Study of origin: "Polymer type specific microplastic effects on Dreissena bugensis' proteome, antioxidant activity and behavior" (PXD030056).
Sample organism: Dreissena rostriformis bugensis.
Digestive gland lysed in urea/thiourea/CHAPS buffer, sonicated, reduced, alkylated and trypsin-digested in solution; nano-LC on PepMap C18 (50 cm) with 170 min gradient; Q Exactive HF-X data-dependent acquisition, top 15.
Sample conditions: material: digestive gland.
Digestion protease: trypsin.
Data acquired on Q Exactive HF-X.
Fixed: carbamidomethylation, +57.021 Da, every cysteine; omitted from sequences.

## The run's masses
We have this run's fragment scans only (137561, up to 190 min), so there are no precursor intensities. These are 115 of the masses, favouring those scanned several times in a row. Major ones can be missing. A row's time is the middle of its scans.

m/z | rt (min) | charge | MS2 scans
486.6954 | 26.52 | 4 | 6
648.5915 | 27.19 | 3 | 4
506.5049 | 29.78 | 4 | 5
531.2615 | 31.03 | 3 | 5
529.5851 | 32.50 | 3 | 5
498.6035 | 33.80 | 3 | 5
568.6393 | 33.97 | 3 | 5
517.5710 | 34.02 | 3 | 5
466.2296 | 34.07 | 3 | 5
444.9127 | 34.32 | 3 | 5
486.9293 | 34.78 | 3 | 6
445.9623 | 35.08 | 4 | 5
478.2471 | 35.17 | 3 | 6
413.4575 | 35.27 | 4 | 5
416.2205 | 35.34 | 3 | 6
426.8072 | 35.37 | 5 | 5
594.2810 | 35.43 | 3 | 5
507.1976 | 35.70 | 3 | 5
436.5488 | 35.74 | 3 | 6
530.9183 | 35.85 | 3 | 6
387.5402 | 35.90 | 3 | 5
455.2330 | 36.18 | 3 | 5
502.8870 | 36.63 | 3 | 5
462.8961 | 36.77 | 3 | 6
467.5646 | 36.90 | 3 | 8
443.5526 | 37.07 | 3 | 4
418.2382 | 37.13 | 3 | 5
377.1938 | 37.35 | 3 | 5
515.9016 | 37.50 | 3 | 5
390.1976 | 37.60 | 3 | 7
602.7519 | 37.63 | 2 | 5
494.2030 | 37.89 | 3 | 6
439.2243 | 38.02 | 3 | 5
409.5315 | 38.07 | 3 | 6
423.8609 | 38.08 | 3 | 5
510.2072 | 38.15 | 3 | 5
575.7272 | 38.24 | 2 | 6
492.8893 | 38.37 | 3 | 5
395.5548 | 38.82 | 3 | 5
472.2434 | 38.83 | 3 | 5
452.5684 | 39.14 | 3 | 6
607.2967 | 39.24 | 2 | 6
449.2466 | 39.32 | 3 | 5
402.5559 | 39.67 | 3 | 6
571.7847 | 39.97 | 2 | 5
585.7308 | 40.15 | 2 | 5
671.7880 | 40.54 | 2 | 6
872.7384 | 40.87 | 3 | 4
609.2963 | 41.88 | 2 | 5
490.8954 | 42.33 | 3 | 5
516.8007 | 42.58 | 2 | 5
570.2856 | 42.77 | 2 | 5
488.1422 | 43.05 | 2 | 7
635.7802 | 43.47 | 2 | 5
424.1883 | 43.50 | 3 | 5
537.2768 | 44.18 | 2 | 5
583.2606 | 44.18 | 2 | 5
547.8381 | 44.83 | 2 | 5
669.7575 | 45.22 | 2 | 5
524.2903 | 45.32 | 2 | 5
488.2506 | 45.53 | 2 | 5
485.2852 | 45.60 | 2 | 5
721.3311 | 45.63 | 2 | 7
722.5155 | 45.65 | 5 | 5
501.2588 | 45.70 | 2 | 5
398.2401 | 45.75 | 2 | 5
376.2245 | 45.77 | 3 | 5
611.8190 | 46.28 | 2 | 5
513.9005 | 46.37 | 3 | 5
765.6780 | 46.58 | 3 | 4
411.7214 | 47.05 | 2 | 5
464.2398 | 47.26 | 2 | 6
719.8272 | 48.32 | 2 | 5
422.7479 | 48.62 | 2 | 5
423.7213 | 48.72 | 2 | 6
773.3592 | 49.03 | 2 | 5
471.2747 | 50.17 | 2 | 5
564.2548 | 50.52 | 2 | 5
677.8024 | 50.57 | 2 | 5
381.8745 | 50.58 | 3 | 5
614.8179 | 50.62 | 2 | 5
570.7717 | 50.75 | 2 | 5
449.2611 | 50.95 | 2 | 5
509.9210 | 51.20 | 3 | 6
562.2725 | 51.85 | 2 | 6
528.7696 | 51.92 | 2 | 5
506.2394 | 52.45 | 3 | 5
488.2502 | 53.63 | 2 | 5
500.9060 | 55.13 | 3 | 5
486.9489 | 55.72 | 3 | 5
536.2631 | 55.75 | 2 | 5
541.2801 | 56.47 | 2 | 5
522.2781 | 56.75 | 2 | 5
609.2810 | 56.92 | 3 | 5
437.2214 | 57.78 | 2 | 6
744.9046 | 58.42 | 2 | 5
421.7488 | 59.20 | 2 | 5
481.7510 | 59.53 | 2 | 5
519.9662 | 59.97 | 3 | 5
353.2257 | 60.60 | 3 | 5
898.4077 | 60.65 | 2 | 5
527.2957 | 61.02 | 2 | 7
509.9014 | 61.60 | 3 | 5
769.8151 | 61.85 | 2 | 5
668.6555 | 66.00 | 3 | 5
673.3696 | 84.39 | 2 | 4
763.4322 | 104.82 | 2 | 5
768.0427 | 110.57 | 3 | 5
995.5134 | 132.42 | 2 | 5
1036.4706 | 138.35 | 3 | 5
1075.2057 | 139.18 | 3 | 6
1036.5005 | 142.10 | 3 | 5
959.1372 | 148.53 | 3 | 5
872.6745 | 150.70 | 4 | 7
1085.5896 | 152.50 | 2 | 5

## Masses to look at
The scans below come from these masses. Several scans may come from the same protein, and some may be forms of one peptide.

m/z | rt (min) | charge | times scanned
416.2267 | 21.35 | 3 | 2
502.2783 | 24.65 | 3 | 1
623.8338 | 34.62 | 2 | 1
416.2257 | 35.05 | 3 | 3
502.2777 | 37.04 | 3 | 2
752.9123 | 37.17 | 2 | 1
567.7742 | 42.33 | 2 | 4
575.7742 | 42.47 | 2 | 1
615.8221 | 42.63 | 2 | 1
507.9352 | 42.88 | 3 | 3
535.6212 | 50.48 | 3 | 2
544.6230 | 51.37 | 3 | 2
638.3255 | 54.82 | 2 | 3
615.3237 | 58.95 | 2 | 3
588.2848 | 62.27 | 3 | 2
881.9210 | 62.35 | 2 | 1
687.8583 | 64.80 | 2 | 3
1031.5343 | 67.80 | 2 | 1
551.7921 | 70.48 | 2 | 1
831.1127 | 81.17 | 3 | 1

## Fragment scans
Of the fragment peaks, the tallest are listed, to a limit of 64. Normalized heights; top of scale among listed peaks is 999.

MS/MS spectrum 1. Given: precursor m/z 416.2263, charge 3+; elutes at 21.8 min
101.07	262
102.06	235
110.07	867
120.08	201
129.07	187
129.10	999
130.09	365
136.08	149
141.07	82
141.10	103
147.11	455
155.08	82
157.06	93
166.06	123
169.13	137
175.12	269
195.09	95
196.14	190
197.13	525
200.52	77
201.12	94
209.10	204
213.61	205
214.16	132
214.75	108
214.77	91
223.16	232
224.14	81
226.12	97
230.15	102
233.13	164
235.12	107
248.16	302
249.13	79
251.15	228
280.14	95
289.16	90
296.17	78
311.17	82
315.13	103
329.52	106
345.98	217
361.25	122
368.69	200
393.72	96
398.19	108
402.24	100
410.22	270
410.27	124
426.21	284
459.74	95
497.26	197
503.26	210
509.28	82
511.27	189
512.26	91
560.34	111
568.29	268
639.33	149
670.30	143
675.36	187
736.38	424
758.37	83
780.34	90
Matched peaks: y1+ +K at 147.11; y2+ +T at 248.16; y3+ +L at 361.25; y5+ +AQ at 560.34; y6+ +D at 675.36; y7++ +K at 402.24; y8++ +D at 459.74; y9++ +S at 503.26; b7+ at 758.37; y1-H2O+ at 129.10; y1-NH3+ at 130.09; y2-H2O+ at 230.15; y7-NH3++ at 393.72; b2-H2O+ at 224.14; b3-H2O+ at 311.17; b6-NH3+ at 670.30; a1+ at 101.07; a2+ at 214.16; prec-H2O+++ at 410.22; int. DAQ at 315.13
Proposed sequence: QLSDKDAQLTK
Confidence: secure, 99%
Source protein: Uncharacterized protein (DPMN_088340, A0A9D4QX75, Dreissena polymorpha)

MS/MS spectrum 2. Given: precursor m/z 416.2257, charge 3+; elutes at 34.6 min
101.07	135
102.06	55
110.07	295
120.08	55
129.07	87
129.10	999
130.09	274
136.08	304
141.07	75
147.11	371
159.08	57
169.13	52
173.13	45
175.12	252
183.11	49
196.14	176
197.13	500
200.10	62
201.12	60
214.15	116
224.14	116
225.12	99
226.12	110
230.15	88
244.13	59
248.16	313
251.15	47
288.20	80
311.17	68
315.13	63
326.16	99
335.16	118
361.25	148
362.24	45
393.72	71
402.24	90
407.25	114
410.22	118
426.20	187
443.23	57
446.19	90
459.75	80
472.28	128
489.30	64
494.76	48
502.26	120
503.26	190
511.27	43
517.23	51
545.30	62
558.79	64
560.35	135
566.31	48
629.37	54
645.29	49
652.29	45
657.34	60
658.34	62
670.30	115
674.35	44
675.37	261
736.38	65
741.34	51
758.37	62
The same precursor as scan 1, but 13 min later. Recurring here: that scan's y1+, y2+, y3+, y5+, y6+, y7++, y8++ and y9++.
Matched peaks: y1+ +K at 147.11; y2+ +T at 248.16; y3+ +L at 361.25; y4+ +Q at 489.30; y5+ +A at 560.35; y6+ +D at 675.37; y7++ +K at 402.24; y8++ +D at 459.75; y9++ +S at 503.26; b7+ at 758.37; y1-H2O+ at 129.10; y1-NH3+ at 130.09; y2-H2O+ at 230.15; y4-NH3+ at 472.28; y6-NH3+ at 658.34; y7-NH3++ at 393.72; y9-NH3++ at 494.76; b2-H2O+ at 224.14; b2-NH3+ at 225.12; b3-H2O+ at 311.17; b4-H2O+ at 426.20; b6-NH3+ at 670.30; b6-H2O++ at 335.16; b7-NH3+ at 741.34; a1+ at 101.07; a2+ at 214.15; prec-H2O+++ at 410.22; int. LS-CO at 173.13; int. LS-H2O at 183.11; int. AQ at 200.10; int. LS at 201.12; int. DK at 244.13; int. DAQ at 315.13; int. KDAQ at 443.23; int. SDKD at 446.19
Proposed sequence: QLSDKDAQLTK
Confidence: secure, 99%
Source protein: Uncharacterized protein (DPMN_088340, A0A9D4QX75, Dreissena polymorpha)

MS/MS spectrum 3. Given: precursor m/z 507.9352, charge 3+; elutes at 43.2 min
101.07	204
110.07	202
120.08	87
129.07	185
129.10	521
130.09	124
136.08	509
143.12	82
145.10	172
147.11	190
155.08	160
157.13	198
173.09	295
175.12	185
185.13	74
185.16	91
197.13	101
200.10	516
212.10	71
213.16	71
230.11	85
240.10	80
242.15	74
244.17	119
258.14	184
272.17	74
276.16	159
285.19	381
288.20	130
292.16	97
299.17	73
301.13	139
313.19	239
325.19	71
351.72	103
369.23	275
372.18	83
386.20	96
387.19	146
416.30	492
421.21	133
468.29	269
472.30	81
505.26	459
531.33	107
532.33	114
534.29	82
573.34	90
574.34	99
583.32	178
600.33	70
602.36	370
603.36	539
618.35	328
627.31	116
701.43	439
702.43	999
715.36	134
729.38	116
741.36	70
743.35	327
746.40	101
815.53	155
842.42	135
Matched peaks: y1+ +K at 147.11; y2+ +E at 276.16; y4+ +TQ at 505.26; y5+ +L at 618.35; y6+ +Q at 746.40; b2+ +YK at 292.16; b3+ +E at 421.21; b4+ +I at 534.29; y1-H2O+ at 129.10; y1-NH3+ at 130.09; y2-H2O+ at 258.14; y3-H2O+ at 386.20; y3-NH3+ at 387.19; y5-H2O+ at 600.33; y6-NH3+ at 729.38; imm. Q at 101.07; imm. Y at 136.08
Proposed sequence: YKEINQQLTQEK
Confidence: secure, 99%
Source protein: Uncharacterized protein (DPMN_088340, A0A9D4QX75, Dreissena polymorpha)

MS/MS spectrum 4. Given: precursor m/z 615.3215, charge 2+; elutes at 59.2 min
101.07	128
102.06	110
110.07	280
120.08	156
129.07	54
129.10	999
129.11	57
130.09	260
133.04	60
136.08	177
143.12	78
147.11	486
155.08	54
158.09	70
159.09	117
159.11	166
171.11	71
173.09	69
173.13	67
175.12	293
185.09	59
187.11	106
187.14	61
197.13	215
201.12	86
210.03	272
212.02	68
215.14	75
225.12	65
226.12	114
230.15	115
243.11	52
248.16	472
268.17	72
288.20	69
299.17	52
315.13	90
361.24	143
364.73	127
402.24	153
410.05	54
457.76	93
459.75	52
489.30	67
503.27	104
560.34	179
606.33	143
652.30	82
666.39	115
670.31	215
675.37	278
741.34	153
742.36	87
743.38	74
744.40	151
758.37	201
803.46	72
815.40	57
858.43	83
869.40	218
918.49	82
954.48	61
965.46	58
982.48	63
Compared with scan 2, the neutral mass is about 17.03 Da lighter. The peaks in common include scan 2's y2+, y3+, y4+, y5+, y6+, y7++, y8++ and y9++. Shifted by that mass: that scan's b7+ to 741.34.
Matched peaks: y1+ +K at 147.11; y2+ +T at 248.16; y3+ +L at 361.24; y4+ +Q at 489.30; y5+ +A at 560.34; y6+ +D at 675.37; y7+ +K at 803.46; y7++ at 402.24; y8+ +D at 918.49; y8++ at 459.75; y9++ +S at 503.27; b2+ +(-17.03)-QL at 225.12; b6+ at 670.31; b7+ +A at 741.34; b8+ +Q at 869.40; b9+ +L at 982.48; y1-H2O+ at 129.10; y1-NH3+ at 130.09; y2-H2O+ at 230.15; b6-H2O+ at 652.30; b9-NH3+ at 965.46; a2+ at 197.13; int. LS-CO at 173.13; int. LT-CO at 187.14; int. LS at 201.12; int. LT at 215.14; int. DAQ at 315.13; imm. Q at 101.07
Proposed sequence: (-17.03)-QLSDKDAQLTK
Confidence: secure, 99%
Source protein: Uncharacterized protein (DPMN_088340, A0A9D4QX75, Dreissena polymorpha)

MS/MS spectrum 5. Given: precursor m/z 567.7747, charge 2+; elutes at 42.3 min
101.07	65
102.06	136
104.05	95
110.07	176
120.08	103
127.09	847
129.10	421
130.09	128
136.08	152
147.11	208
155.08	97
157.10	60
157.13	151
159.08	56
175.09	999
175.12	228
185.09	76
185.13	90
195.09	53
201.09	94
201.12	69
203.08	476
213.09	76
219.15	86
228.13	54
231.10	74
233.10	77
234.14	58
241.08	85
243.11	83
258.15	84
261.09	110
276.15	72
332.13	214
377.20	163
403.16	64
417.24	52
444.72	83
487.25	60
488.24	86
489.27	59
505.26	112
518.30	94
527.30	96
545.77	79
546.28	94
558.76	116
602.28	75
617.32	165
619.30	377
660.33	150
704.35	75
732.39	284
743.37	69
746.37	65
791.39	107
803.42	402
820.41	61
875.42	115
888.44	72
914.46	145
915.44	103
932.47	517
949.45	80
Matched peaks: y1+ +K at 147.11; y2+ +E at 276.15; y3+ +T at 377.20; y4+ +Q at 505.26; y5+ +N at 619.30; y6+ +L at 732.39; y7+ +A at 803.42; y8+ +E at 932.47; b2+ +AM at 203.08; b3+ +E at 332.13; b4+ +A at 403.16; y1-H2O+ at 129.10; y1-NH3+ at 130.09; y2-H2O+ at 258.15; y4-H2O+ at 487.25; y4-NH3+ at 488.24; y5-NH3+ at 602.28; y8-H2O+ at 914.46; y8-NH3+ at 915.44; a2+ at 175.09; int. AL-CO at 157.13; int. AL at 185.13; int. EA at 201.09; int. TE-H2O at 213.09; int. LN at 228.13; int. TE at 231.10; int. ME-CO at 233.10; int. NQ at 243.11; int. ME at 261.09; imm. Q at 101.07; imm. E at 102.06; imm. M at 104.05
Proposed sequence: AMEALNQTEK
Confidence: secure, 99%
Source protein: Uncharacterized protein (DPMN_088340, A0A9D4QX75, Dreissena polymorpha)

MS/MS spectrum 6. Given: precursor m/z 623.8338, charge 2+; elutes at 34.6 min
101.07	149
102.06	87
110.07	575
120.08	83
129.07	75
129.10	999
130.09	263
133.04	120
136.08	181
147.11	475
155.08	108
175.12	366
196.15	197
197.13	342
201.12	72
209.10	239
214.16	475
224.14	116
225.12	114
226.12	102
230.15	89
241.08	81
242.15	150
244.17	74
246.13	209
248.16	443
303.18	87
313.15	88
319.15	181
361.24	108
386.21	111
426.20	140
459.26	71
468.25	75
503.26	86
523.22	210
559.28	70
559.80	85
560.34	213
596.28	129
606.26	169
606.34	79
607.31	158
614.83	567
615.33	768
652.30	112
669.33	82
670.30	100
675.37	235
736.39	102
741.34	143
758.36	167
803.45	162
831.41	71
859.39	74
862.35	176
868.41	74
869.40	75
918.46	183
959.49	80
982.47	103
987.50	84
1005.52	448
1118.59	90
The same neutral mass as scan 2, at another charge and at about the same time. The peaks in common include scan 2's b7+, y1+, y2+, y3+, y5+, y6+ and y9++.
Matched peaks: y1+ +K at 147.11; y2+ +T at 248.16; y3+ +L at 361.24; y5+ +AQ at 560.34; y6+ +D at 675.37; y7+ +K at 803.45; y9+ +SD at 1005.52; y9++ at 503.26; y10+ +L at 1118.59; y10++ at 559.80; b2+ +QL at 242.15; b7+ at 758.36; y1-H2O+ at 129.10; y1-NH3+ at 130.09; y2-H2O+ at 230.15; y9-H2O+ at 987.50; b2-H2O+ at 224.14; b2-NH3+ at 225.12; b4-H2O+ at 426.20; b6-H2O+ at 669.33; b6-NH3+ at 670.30; b7-NH3+ at 741.34; b8-H2O+ at 868.41; b8-NH3+ at 869.40; b9-NH3+ at 982.47; a1+ at 101.07; a2+ at 214.16; prec-H2O++ at 614.83; prec-NH3++ at 615.33; int. LS at 201.12
Proposed sequence: QLSDKDAQLTK
Confidence: secure, 99%
Source protein: Uncharacterized protein (DPMN_088340, A0A9D4QX75, Dreissena polymorpha)

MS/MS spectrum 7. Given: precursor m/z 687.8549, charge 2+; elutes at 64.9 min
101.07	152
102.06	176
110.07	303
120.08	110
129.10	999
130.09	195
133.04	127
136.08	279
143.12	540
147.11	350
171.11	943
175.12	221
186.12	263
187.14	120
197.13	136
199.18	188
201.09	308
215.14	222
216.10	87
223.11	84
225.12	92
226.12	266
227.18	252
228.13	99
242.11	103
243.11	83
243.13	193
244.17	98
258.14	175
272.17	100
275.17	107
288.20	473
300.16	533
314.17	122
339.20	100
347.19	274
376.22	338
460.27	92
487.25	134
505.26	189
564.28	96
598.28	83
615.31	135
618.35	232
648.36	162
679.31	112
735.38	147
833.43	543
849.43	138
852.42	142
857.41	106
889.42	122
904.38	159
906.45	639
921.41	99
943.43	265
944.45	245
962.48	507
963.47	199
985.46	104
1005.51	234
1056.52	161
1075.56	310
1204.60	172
Matched peaks: y1+ +K at 147.11; y2+ +Q at 275.17; y3+ +T at 376.22; y4+ +E at 505.26; y5+ +L at 618.35; y7+ +SQ at 833.43; y8+ +E at 962.48; y9+ +L at 1075.56; y10+ +E at 1204.60; b2+ +VA at 171.11; b3+ +E at 300.16; y1-H2O+ at 129.10; y1-NH3+ at 130.09; y2-NH3+ at 258.14; y4-H2O+ at 487.25; a2+ at 143.12; int. AEL at 314.17; imm. Q at 101.07; imm. E at 102.06
Proposed sequence: VAELESQLETQK
Confidence: probable, 90%
Source protein: Uncharacterized protein (DPMN_088340, A0A9D4QX75, Dreissena polymorpha)

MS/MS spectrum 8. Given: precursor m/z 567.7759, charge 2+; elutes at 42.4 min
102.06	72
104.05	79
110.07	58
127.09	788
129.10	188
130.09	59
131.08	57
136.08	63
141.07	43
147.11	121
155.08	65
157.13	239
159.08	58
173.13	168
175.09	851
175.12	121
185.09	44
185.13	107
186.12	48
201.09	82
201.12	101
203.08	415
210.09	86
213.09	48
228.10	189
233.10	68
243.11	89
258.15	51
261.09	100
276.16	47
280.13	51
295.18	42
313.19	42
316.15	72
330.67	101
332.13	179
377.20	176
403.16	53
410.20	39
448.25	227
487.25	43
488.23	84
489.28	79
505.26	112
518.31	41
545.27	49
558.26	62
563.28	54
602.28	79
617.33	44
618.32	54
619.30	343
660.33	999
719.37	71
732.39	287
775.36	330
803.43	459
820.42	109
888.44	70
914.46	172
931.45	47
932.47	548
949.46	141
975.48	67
Same precursor as scan 5 and at about the same time. Recurring here: that scan's y1+, y2+, y3+, y4+, y5+, y6+, y7+ and y8+.
Matched peaks: y1+ +K at 147.11; y2+ +E at 276.16; y3+ +T at 377.20; y4+ +Q at 505.26; y5+ +N at 619.30; y6+ +L at 732.39; y7+ +A at 803.43; y8+ +E at 932.47; b2+ +AM at 203.08; b3+ +E at 332.13; b4+ +A at 403.16; y1-H2O+ at 129.10; y1-NH3+ at 130.09; y2-H2O+ at 258.15; y4-H2O+ at 487.25; y4-NH3+ at 488.23; y5-NH3+ at 602.28; y8-H2O+ at 914.46; a2+ at 175.09; int. AL-CO at 157.13; int. AL at 185.13; int. EA at 201.09; int. ME-CO at 233.10; int. NQ at 243.11; int. ME at 261.09; imm. E at 102.06; imm. M at 104.05
Proposed sequence: AMEALNQTEK
Confidence: secure, 99%
Source protein: Uncharacterized protein (DPMN_088340, A0A9D4QX75, Dreissena polymorpha)

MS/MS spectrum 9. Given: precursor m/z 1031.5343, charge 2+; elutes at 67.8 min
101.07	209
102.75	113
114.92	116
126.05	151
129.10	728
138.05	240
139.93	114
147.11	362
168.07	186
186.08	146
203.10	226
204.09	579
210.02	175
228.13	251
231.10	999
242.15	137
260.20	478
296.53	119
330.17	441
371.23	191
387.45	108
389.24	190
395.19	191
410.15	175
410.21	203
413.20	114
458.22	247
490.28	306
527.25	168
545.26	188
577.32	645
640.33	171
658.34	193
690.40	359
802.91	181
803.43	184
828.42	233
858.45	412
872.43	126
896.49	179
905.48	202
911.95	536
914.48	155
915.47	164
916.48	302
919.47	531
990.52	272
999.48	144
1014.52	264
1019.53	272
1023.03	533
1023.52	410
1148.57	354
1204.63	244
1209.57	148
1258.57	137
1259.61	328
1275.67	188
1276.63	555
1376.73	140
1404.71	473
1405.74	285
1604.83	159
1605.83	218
Matched peaks: y1+ +K at 147.11; y2+ +L at 260.20; y3+ +E at 389.24; y4+ +T at 490.28; y5+ +S at 577.32; y6+ +L at 690.40; y8+ +SQ at 905.48; y9+ +N at 1019.53; y10+ +E at 1148.57; y11+ +Q at 1276.63; y12+ +K at 1404.71; y14+ +SL at 1604.83; y14++ at 802.91; y16++ +VQ at 916.48; b2+ +TE at 231.10; b3+ +V at 330.17; b4+ +Q at 458.22; b5+ +S at 545.26; b6+ +L at 658.34; b8+ +KQ at 914.48; y1-H2O+ at 129.10; y3-H2O+ at 371.23; y11-NH3+ at 1259.61; y15-NH3++ at 858.45; b5-H2O+ at 527.25; b6-H2O+ at 640.33; b8-H2O+ at 896.49; b15-H2O++ at 828.42; a2+ at 203.10; prec-NH3++ at 1023.03; int. VQ at 228.13; int. QL at 242.15; imm. Q at 101.07; y14+ iso1 at 1605.83
Proposed sequence: TEVQSLKQENSQLSTELK
Confidence: secure, 99%
Source protein: Uncharacterized protein (DPMN_088340, A0A9D4QX75, Dreissena polymorpha)

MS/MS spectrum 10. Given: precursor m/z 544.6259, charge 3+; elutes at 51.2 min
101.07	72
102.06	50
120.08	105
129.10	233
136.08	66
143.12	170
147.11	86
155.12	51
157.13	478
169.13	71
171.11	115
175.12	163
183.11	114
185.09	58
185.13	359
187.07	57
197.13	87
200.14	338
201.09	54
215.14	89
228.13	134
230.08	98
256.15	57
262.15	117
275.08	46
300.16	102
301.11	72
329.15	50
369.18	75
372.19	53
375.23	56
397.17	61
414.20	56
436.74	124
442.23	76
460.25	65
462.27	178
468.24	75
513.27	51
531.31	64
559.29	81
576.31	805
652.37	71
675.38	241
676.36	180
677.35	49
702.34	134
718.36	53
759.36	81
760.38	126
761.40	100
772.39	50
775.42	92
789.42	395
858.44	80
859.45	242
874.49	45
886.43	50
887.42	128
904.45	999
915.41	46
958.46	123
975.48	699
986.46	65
Matched peaks: y1+ +K at 147.11; y6+ at 761.40; y7+ +L at 874.49; b2+ +VA at 171.11; b3+ +E at 300.16; y1-H2O+ at 129.10; a2+ at 143.12; imm. Q at 101.07; imm. E at 102.06
Proposed sequence: VAELESQLETQKQK isolated at M+1
Confidence: outside chance, 35%
Source protein: Uncharacterized protein (DPMN_088340, A0A9D4QX75, Dreissena polymorpha), if the peptide is right

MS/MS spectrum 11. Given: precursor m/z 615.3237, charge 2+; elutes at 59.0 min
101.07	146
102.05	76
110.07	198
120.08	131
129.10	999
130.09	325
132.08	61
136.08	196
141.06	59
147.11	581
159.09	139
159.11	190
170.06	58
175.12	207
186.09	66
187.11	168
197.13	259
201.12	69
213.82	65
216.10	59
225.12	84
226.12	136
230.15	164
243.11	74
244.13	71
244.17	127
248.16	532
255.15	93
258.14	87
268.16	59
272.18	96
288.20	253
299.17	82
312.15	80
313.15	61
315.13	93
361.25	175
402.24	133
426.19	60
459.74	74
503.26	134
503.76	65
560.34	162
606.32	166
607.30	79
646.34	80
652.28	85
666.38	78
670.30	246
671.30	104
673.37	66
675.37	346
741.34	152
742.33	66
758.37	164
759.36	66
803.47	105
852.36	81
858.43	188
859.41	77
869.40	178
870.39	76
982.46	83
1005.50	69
Same precursor as scan 4 and at about the same time. Shared peaks include scan 4's y2+, y3+, y5+, y6+, y7+, y7++, y8++ and y9++.
Matched peaks: y1+ +K at 147.11; y2+ +T at 248.16; y3+ +L at 361.25; y5+ +AQ at 560.34; y6+ +D at 675.37; y7+ +K at 803.47; y7++ at 402.24; y8++ +D at 459.74; y9++ +S at 503.26; b2+ +(-17.03)-QL at 225.12; b3+ +S at 312.15; b6+ +DKD at 670.30; b7+ +A at 741.34; b8+ +Q at 869.40; y1-H2O+ at 129.10; y1-NH3+ at 130.09; y2-H2O+ at 230.15; b6-H2O+ at 652.28; b8-NH3+ at 852.36; b8-H2O++ at 426.19; a2+ at 197.13; prec-H2O++ at 606.32; int. LS at 201.12; int. DK at 244.13; imm. Q at 101.07
Proposed sequence: (-17.03)-QLSDKDAQLTK
Confidence: secure, 99%
Source protein: Uncharacterized protein (DPMN_088340, A0A9D4QX75, Dreissena polymorpha)

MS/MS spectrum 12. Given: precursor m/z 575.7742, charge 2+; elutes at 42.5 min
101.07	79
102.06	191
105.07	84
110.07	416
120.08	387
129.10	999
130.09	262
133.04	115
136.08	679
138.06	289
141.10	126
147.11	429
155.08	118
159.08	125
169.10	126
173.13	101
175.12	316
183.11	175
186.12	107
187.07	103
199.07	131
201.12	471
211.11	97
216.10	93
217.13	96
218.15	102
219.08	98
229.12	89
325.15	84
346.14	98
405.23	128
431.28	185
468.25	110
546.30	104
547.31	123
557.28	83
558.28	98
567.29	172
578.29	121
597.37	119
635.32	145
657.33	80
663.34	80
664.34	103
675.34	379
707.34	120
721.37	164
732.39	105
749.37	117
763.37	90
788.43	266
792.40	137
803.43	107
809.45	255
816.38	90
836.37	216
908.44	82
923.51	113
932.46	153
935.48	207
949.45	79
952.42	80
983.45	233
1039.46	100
Relative to scan 8, this peptide measures about 16.00 Da heavier. The peaks in common include scan 8's y1+, y6+, y7+ and y8+. Shifted by that mass: scan 8's b2+ to 219.08.
Matched peaks: y1+ +K at 147.11; y6+ at 732.39; y7+ +A at 803.43; y8+ +E at 932.46; b2+ +AM(+15.99) at 219.08; y1-H2O+ at 129.10; y1-NH3+ at 130.09; b2-CH4SO+ at 155.08; imm. Q at 101.07; imm. E at 102.06
Proposed sequence: AM(+15.99)EALNQTEK
Confidence: probable, 90%
Source protein: Uncharacterized protein (DPMN_088340, A0A9D4QX75, Dreissena polymorpha)

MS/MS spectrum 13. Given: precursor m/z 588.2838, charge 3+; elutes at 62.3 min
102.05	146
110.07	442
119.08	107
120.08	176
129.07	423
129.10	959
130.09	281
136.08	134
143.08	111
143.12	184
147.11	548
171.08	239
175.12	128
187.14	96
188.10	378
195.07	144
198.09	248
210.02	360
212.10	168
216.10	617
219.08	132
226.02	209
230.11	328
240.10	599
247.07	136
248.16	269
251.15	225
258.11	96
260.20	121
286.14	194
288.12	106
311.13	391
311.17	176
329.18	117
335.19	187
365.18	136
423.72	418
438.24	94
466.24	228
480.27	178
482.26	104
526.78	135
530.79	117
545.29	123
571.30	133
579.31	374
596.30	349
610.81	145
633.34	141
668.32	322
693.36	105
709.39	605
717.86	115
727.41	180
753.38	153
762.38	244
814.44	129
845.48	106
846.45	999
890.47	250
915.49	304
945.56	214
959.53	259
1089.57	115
Matched peaks: y1+ +K at 147.11; y2+ +L at 260.20; y5+ +CVN at 633.34; y6+ +E at 762.38; y7+ +K at 890.47; y9+ +AQ at 1089.57; y9++ at 545.29; y10++ +M at 610.81; y11++ +D at 668.32; y12++ +V at 717.86; y13++ +A at 753.38; b2+ +EQ at 258.11; y1-H2O+ at 129.10; y1-NH3+ at 130.09; b2-H2O+ at 240.10; b3-H2O+ at 311.13; a1+ at 102.05; a2+ at 230.11; int. AVD at 286.14
Proposed sequence: EQAVDMAQKECVNLK
Confidence: secure, 99%
Source protein: Uncharacterized protein (DPMN_088340, A0A9D4QX75, Dreissena polymorpha)

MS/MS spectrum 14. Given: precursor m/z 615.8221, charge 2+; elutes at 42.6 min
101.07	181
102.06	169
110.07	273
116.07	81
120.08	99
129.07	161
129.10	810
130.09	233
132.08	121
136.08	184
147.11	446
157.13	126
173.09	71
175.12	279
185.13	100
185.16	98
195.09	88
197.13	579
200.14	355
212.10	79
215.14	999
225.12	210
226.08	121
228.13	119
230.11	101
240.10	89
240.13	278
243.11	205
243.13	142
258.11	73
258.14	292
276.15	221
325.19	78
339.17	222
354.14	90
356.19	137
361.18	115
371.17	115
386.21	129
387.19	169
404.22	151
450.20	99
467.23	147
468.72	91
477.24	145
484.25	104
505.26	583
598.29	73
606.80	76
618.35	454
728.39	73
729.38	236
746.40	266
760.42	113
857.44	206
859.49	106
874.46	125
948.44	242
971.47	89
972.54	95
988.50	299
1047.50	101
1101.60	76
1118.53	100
Compared with scan 3, this peptide measures about 291.15 Da lighter. The peaks in common include that scan's y1+, y2+, y4+, y5+ and y6+. Shifted by that mass: scan 3's b4+ to 243.13 (b2+ here).
Matched peaks: y1+ +K at 147.11; y2+ +E at 276.15; y3+ +Q at 404.22; y4+ +T at 505.26; y5+ +L at 618.35; y6+ +Q at 746.40; y7+ +Q at 874.46; y8+ +N at 988.50; y9+ +I at 1101.60; b2+ +EI at 243.13; y1-H2O+ at 129.10; y1-NH3+ at 130.09; y2-H2O+ at 258.14; y3-H2O+ at 386.21; y3-NH3+ at 387.19; y6-H2O+ at 728.39; y6-NH3+ at 729.38; y7-NH3+ at 857.44; y8-NH3+ at 971.47; b2-H2O+ at 225.12; b3-H2O+ at 339.17; b4-H2O+ at 467.23; a1+ at 102.06; a2+ at 215.14; int. IN-CO at 200.14; int. TQ-H2O at 212.10; int. IN at 228.13; int. TQ at 230.11; int. QE-H2O at 240.10; int. NQ at 243.11; int. QE at 258.11; int. INQ at 356.19; int. NQQ at 371.17; imm. Q at 101.07
Proposed sequence: EINQQLTQEK
Confidence: secure, 99%
Source protein: Uncharacterized protein (DPMN_088340, A0A9D4QX75, Dreissena polymorpha)

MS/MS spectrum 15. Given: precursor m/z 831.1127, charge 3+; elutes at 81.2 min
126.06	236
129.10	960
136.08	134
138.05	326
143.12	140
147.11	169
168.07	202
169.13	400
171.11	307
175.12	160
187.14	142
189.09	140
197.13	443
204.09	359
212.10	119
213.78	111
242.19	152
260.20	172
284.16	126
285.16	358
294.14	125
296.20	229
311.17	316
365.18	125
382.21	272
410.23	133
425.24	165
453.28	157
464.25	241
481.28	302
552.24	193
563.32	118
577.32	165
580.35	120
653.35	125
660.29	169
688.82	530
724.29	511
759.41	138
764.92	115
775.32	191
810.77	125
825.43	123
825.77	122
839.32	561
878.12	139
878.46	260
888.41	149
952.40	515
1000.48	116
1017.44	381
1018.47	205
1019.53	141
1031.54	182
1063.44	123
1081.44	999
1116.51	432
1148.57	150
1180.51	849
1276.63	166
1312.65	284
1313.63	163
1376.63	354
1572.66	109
Compared with scan 9, the neutral mass is about 429.26 Da heavier. Recurring here: that scan's y1+, y2+, y5+, y9+, y10+ and y11+. Shifted by that mass: that scan's b3+ to 759.41 (b7+ here).
Matched peaks: y1+ +K at 147.11; y2+ +L at 260.20; y5+ +STE at 577.32; y9+ at 1019.53; y10+ +E at 1148.57; y11+ +Q at 1276.63; y18++ at 1031.54; b2+ +TS at 189.09; b7+ at 759.41; y1-H2O+ at 129.10; y2-H2O+ at 242.19; b3-H2O+ at 284.16; prec-NH3+++ at 825.43
Proposed sequence: TSLKTEVQSLKQENSQLSTELK
Confidence: probable, 90%
Source protein: Uncharacterized protein (DPMN_088340, A0A9D4QX75, Dreissena polymorpha)

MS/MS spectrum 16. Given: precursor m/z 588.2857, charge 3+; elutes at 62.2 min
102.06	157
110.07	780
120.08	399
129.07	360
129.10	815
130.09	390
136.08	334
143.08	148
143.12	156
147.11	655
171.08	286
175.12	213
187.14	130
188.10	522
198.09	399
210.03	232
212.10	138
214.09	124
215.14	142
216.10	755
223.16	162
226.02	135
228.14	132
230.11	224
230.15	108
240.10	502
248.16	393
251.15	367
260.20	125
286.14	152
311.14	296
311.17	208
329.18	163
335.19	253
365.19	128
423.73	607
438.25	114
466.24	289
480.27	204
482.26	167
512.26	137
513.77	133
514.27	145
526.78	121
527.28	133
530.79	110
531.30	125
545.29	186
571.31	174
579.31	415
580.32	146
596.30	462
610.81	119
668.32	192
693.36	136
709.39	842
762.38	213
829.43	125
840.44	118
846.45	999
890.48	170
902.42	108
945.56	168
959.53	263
Same precursor as scan 13 and at about the same time. Shared peaks include scan 13's y1+, y2+, y6+, y7+, y9++, y10++ and y11++.
Matched peaks: y1+ +K at 147.11; y2+ +L at 260.20; y6+ at 762.38; y7+ +K at 890.48; y9++ +AQ at 545.29; y10++ +M at 610.81; y11++ +D at 668.32; y1-H2O+ at 129.10; y1-NH3+ at 130.09; b2-H2O+ at 240.10; b3-H2O+ at 311.14; a1+ at 102.06; a2+ at 230.11
Proposed sequence: EQAVDMAQKECVNLK
Confidence: secure, 99%
Source protein: Uncharacterized protein (DPMN_088340, A0A9D4QX75, Dreissena polymorpha)

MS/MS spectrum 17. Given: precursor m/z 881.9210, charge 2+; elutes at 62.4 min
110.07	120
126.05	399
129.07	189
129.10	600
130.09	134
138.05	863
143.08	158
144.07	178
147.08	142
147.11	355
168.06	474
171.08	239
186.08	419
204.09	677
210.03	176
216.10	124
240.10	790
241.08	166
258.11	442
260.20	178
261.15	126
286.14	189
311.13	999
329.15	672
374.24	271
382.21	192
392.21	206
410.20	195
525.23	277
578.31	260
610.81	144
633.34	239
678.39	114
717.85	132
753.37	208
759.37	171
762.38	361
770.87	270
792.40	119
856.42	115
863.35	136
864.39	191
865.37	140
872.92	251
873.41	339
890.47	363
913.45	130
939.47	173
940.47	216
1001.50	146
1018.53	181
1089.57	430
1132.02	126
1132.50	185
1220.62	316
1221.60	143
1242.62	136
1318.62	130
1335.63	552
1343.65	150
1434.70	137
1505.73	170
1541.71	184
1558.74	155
The same neutral mass as scan 13, in a different charge state and at about the same time. Recurring here: scan 13's y2+, y5+, y6+, y7+, y9+, y10++, y12++ and y13++.
Matched peaks: y1+ +K at 147.11; y2+ +L at 260.20; y3+ +N at 374.24; y5+ +CV at 633.34; y6+ +E at 762.38; y7+ +K at 890.47; y8+ +Q at 1018.53; y9+ +A at 1089.57; y10+ +M at 1220.62; y10++ at 610.81; y11+ +D at 1335.63; y12+ +V at 1434.70; y12++ at 717.85; y13+ +A at 1505.73; y13++ at 753.37; b2+ +EQ at 258.11; b3+ +A at 329.15; y1-H2O+ at 129.10; y1-NH3+ at 130.09; y8-NH3+ at 1001.50; y11-NH3+ at 1318.62; b2-H2O+ at 240.10; b2-NH3+ at 241.08; b3-H2O+ at 311.13; b4-H2O+ at 410.20; b5-H2O+ at 525.23; prec-H2O++ at 872.92; prec-NH3++ at 873.41; int. AVD at 286.14
Proposed sequence: EQAVDMAQKECVNLK
Confidence: probable, 90%
Source protein: Uncharacterized protein (DPMN_088340, A0A9D4QX75, Dreissena polymorpha)

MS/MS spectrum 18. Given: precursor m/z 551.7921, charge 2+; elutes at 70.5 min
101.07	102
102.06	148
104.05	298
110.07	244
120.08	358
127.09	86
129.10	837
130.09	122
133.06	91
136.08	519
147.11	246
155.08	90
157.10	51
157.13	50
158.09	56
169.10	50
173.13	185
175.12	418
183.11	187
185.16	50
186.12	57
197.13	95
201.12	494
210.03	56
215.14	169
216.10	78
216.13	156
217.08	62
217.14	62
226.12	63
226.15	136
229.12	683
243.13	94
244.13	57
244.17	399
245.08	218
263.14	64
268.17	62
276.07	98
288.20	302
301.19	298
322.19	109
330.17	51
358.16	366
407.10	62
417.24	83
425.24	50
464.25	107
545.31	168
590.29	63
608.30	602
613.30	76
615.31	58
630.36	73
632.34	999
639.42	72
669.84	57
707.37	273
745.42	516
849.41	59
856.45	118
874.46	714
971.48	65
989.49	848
Matched peaks: y1+ +R at 175.12; y2+ +L at 288.20; y3+ +E at 417.24; y4+ +Q at 545.31; y5+ +S at 632.34; y6+ +L at 745.42; y7+ +E at 874.46; y8+ +D at 989.49; b2+ +ID at 229.12; b3+ +E at 358.16; y1-NH3+ at 158.09; y5-NH3+ at 615.31; y7-H2O+ at 856.45; y8-H2O+ at 971.48; a2+ at 201.12; a3+ at 330.17; int. EL-CO at 215.14; int. SQ at 216.10; int. DE-CO at 217.08; int. EL at 243.13; int. DE at 245.08; imm. Q at 101.07; imm. E at 102.06
Proposed sequence: IDELSQELR
Confidence: secure, 99%
Source protein: Uncharacterized protein (DPMN_088340, A0A9D4QX75, Dreissena polymorpha)

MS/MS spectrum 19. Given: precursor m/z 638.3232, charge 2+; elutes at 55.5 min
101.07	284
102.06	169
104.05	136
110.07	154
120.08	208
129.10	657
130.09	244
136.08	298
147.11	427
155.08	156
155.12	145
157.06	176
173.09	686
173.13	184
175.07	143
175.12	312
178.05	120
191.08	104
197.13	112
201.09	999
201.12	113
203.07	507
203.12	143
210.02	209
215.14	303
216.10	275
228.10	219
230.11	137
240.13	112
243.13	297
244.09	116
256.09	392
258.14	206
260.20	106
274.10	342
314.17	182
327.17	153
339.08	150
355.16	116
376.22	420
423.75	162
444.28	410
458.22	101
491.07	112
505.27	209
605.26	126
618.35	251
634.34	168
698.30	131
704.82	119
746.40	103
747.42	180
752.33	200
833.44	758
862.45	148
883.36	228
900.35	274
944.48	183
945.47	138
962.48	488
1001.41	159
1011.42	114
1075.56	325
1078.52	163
Compared with scan 7, this peptide measures about 99.06 Da lighter. Shared peaks include that scan's y1+, y3+, y4+, y5+, y7+, y8+ and y9+. Shifted by that mass: scan 7's b3+ to 201.09 (b2+ here).
Matched peaks: y1+ +K at 147.11; y3+ +TQ at 376.22; y4+ +E at 505.27; y5+ +L at 618.35; y6+ +Q at 746.40; y7+ +S at 833.44; y8+ +E at 962.48; y9+ +L at 1075.56; b2+ +AE at 201.09; b3+ +L at 314.17; y1-H2O+ at 129.10; y1-NH3+ at 130.09; y2-NH3+ at 258.14; a2+ at 173.09; int. LESQ at 458.22; imm. Q at 101.07; imm. E at 102.06
Proposed sequence: AELESQLETQK
Confidence: secure, 99%
Source protein: Uncharacterized protein (DPMN_088340, A0A9D4QX75, Dreissena polymorpha)

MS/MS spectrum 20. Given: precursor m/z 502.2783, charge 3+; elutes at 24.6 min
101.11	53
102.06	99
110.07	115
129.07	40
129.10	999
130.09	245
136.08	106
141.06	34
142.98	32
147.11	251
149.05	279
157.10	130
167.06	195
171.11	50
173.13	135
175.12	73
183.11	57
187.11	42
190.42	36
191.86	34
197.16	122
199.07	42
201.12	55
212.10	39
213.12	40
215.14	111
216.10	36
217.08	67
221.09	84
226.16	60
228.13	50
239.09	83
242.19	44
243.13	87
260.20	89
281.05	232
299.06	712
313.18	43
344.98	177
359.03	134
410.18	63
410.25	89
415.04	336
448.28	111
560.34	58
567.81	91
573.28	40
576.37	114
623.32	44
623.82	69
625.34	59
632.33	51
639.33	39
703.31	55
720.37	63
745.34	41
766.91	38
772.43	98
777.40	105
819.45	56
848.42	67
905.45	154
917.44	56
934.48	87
Matched peaks: y1+ +K at 147.11; y2+ +L at 260.20; y4+ +TS at 448.28; y5+ +K at 576.37; y7+ +NE at 819.45; y8+ +D at 934.48; y10++ +SI at 567.81; y11++ +E at 632.33; b2+ +KI at 242.19; b11++ at 623.32; y1-H2O+ at 129.10; y1-NH3+ at 130.09; y8-NH3+ at 917.44; y11-NH3++ at 623.82; a1+ at 101.11; imm. E at 102.06
Proposed sequence: KIESIDNEKTSLK
Confidence: secure, 99%
Source protein: Uncharacterized protein (DPMN_088340, A0A9D4QX75, Dreissena polymorpha)

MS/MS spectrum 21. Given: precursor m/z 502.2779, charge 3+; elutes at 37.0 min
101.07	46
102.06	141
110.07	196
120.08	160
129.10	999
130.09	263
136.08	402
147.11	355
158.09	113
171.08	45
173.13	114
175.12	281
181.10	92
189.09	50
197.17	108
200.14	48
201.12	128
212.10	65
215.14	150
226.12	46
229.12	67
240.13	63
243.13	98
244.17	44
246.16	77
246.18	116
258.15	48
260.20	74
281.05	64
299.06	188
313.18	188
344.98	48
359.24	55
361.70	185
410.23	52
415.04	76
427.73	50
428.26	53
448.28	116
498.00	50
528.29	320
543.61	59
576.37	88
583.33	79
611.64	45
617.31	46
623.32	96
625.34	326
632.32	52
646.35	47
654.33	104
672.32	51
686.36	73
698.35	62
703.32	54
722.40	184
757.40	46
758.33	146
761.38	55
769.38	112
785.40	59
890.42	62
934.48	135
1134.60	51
The same precursor as scan 20, but 12 min later. The peaks in common include scan 20's b11++, y1+, y2+, y4+, y5+, y8+ and y11++.
Matched peaks: y1+ +K at 147.11; y2+ +L at 260.20; y4+ +TS at 448.28; y5+ +K at 576.37; y7++ +NE at 410.23; y8+ +D at 934.48; y10+ +SI at 1134.60; y11++ +E at 632.32; b11++ at 623.32; y1-H2O+ at 129.10; y1-NH3+ at 130.09; imm. E at 102.06
Proposed sequence: KIESIDNEKTSLK
Confidence: secure, 99%
Source protein: Uncharacterized protein (DPMN_088340, A0A9D4QX75, Dreissena polymorpha)

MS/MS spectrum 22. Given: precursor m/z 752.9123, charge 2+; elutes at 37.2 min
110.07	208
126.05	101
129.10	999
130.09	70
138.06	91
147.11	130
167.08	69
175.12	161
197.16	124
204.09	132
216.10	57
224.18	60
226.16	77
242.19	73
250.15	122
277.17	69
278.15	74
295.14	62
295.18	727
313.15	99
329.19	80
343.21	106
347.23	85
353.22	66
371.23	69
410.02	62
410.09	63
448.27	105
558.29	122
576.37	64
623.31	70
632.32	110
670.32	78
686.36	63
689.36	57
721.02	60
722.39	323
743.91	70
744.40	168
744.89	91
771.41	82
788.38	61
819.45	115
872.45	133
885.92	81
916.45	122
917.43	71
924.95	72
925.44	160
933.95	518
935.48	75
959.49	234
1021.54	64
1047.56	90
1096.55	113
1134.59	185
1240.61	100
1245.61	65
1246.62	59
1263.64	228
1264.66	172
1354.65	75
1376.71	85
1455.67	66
Same neutral mass as scan 21, in a different charge state and at about the same time. The peaks in common include scan 21's b11++, y1+, y4+, y5+, y10+ and y11++.
Matched peaks: y1+ +K at 147.11; y3+ +SL at 347.23; y4+ +T at 448.27; y5+ +K at 576.37; y7+ +NE at 819.45; y9+ +ID at 1047.56; y10+ +S at 1134.59; y11+ +E at 1263.64; y11++ at 632.32; y12+ +I at 1376.71; b2+ +KI at 242.19; b3+ +E at 371.23; b6+ +SID at 686.36; b11++ at 623.31; y1-H2O+ at 129.10; y1-NH3+ at 130.09; y11-NH3+ at 1246.62; b2-H2O+ at 224.18; b3-H2O+ at 353.22; prec-H2O++ at 743.91; prec-NH3++ at 744.40
Proposed sequence: KIESIDNEKTSLK
Confidence: secure, 99%
Source protein: Uncharacterized protein (DPMN_088340, A0A9D4QX75, Dreissena polymorpha)

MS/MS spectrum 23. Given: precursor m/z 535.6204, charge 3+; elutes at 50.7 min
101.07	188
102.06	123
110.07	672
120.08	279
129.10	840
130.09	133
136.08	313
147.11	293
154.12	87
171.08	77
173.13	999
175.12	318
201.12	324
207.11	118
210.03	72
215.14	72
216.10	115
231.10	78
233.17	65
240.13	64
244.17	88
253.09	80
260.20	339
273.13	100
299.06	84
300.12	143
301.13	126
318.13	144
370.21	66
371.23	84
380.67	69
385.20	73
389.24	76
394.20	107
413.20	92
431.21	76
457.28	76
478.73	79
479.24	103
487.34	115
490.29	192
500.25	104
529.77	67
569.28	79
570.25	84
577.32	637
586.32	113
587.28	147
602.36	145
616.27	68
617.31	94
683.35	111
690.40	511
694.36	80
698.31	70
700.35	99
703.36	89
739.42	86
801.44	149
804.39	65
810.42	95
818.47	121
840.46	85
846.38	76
Relative to scan 9, this peptide measures about 457.21 Da lighter. Recurring here: scan 9's y1+, y2+, y3+, y4+, y5+ and y6+. Moved by the same mass: scan 9's b6+ to 201.12 (b2+ here).
Matched peaks: y1+ +K at 147.11; y2+ +L at 260.20; y3+ +E at 389.24; y4+ +T at 490.29; y5+ +S at 577.32; y6+ +L at 690.40; y7+ +Q at 818.47; b2+ +SL at 201.12; b4+ +KQ at 457.28; b5+ +E at 586.32; b6+ +N at 700.35; b7++ +S at 394.20; y1-H2O+ at 129.10; y1-NH3+ at 130.09; y3-H2O+ at 371.23; y7-NH3+ at 801.44; y12-NH3++ at 694.36; b7-H2O++ at 385.20; a2+ at 173.13; int. SQ at 216.10; int. TE at 231.10; int. STE-H2O at 300.12; int. STE at 318.13; int. LSTE at 431.21; imm. Q at 101.07; imm. E at 102.06
Proposed sequence: SLKQENSQLSTELK
Confidence: secure, 99%
Source protein: Uncharacterized protein (DPMN_088340, A0A9D4QX75, Dreissena polymorpha)

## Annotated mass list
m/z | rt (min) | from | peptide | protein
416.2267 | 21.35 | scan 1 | QLSDKDAQLTK | Uncharacterized protein (A0A9D4QX75)
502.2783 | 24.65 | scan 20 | KIESIDNEKTSLK | Uncharacterized protein (A0A9D4QX75)
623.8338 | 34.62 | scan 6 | QLSDKDAQLTK | Uncharacterized protein (A0A9D4QX75)
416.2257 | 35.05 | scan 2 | QLSDKDAQLTK | Uncharacterized protein (A0A9D4QX75)
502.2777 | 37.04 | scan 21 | KIESIDNEKTSLK | Uncharacterized protein (A0A9D4QX75)
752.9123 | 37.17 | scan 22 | KIESIDNEKTSLK | Uncharacterized protein (A0A9D4QX75)
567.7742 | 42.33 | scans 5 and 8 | AMEALNQTEK | Uncharacterized protein (A0A9D4QX75)
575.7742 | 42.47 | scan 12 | AM(+15.99)EALNQTEK | Uncharacterized protein (A0A9D4QX75)
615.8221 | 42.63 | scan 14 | EINQQLTQEK | Uncharacterized protein (A0A9D4QX75)
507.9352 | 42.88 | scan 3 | YKEINQQLTQEK | Uncharacterized protein (A0A9D4QX75)
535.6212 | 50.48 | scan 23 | SLKQENSQLSTELK | Uncharacterized protein (A0A9D4QX75)
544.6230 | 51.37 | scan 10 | VAELESQLETQKQK isolated at M+1 (only a guess) | Uncharacterized protein (A0A9D4QX75), if the peptide is right
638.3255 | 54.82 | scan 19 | AELESQLETQK | Uncharacterized protein (A0A9D4QX75)
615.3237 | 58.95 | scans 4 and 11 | (-17.03)-QLSDKDAQLTK | Uncharacterized protein (A0A9D4QX75)
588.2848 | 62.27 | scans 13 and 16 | EQAVDMAQKECVNLK | Uncharacterized protein (A0A9D4QX75)
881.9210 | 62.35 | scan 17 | EQAVDMAQKECVNLK | Uncharacterized protein (A0A9D4QX75)
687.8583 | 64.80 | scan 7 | VAELESQLETQK | Uncharacterized protein (A0A9D4QX75)
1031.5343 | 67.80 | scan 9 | TEVQSLKQENSQLSTELK | Uncharacterized protein (A0A9D4QX75)
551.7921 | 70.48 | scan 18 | IDELSQELR | Uncharacterized protein (A0A9D4QX75)
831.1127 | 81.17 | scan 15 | TSLKTEVQSLKQENSQLSTELK | Uncharacterized protein (A0A9D4QX75)

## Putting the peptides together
- Scans 1, 2, 3, 4, 5, 6, 7, 8, 9, 11, 12, 13, 14, 15, 16, 17, 18, 19, 20, 21, 22 and 23: 12 peptides of Uncharacterized protein (DPMN_088340, A0A9D4QX75, Dreissena polymorpha). These scans cover residues 261-272, 417-425, 442-456, 500-530, 565-575, 587-598 and 611-620 of its 955 residues. Scan 10 may belong here too.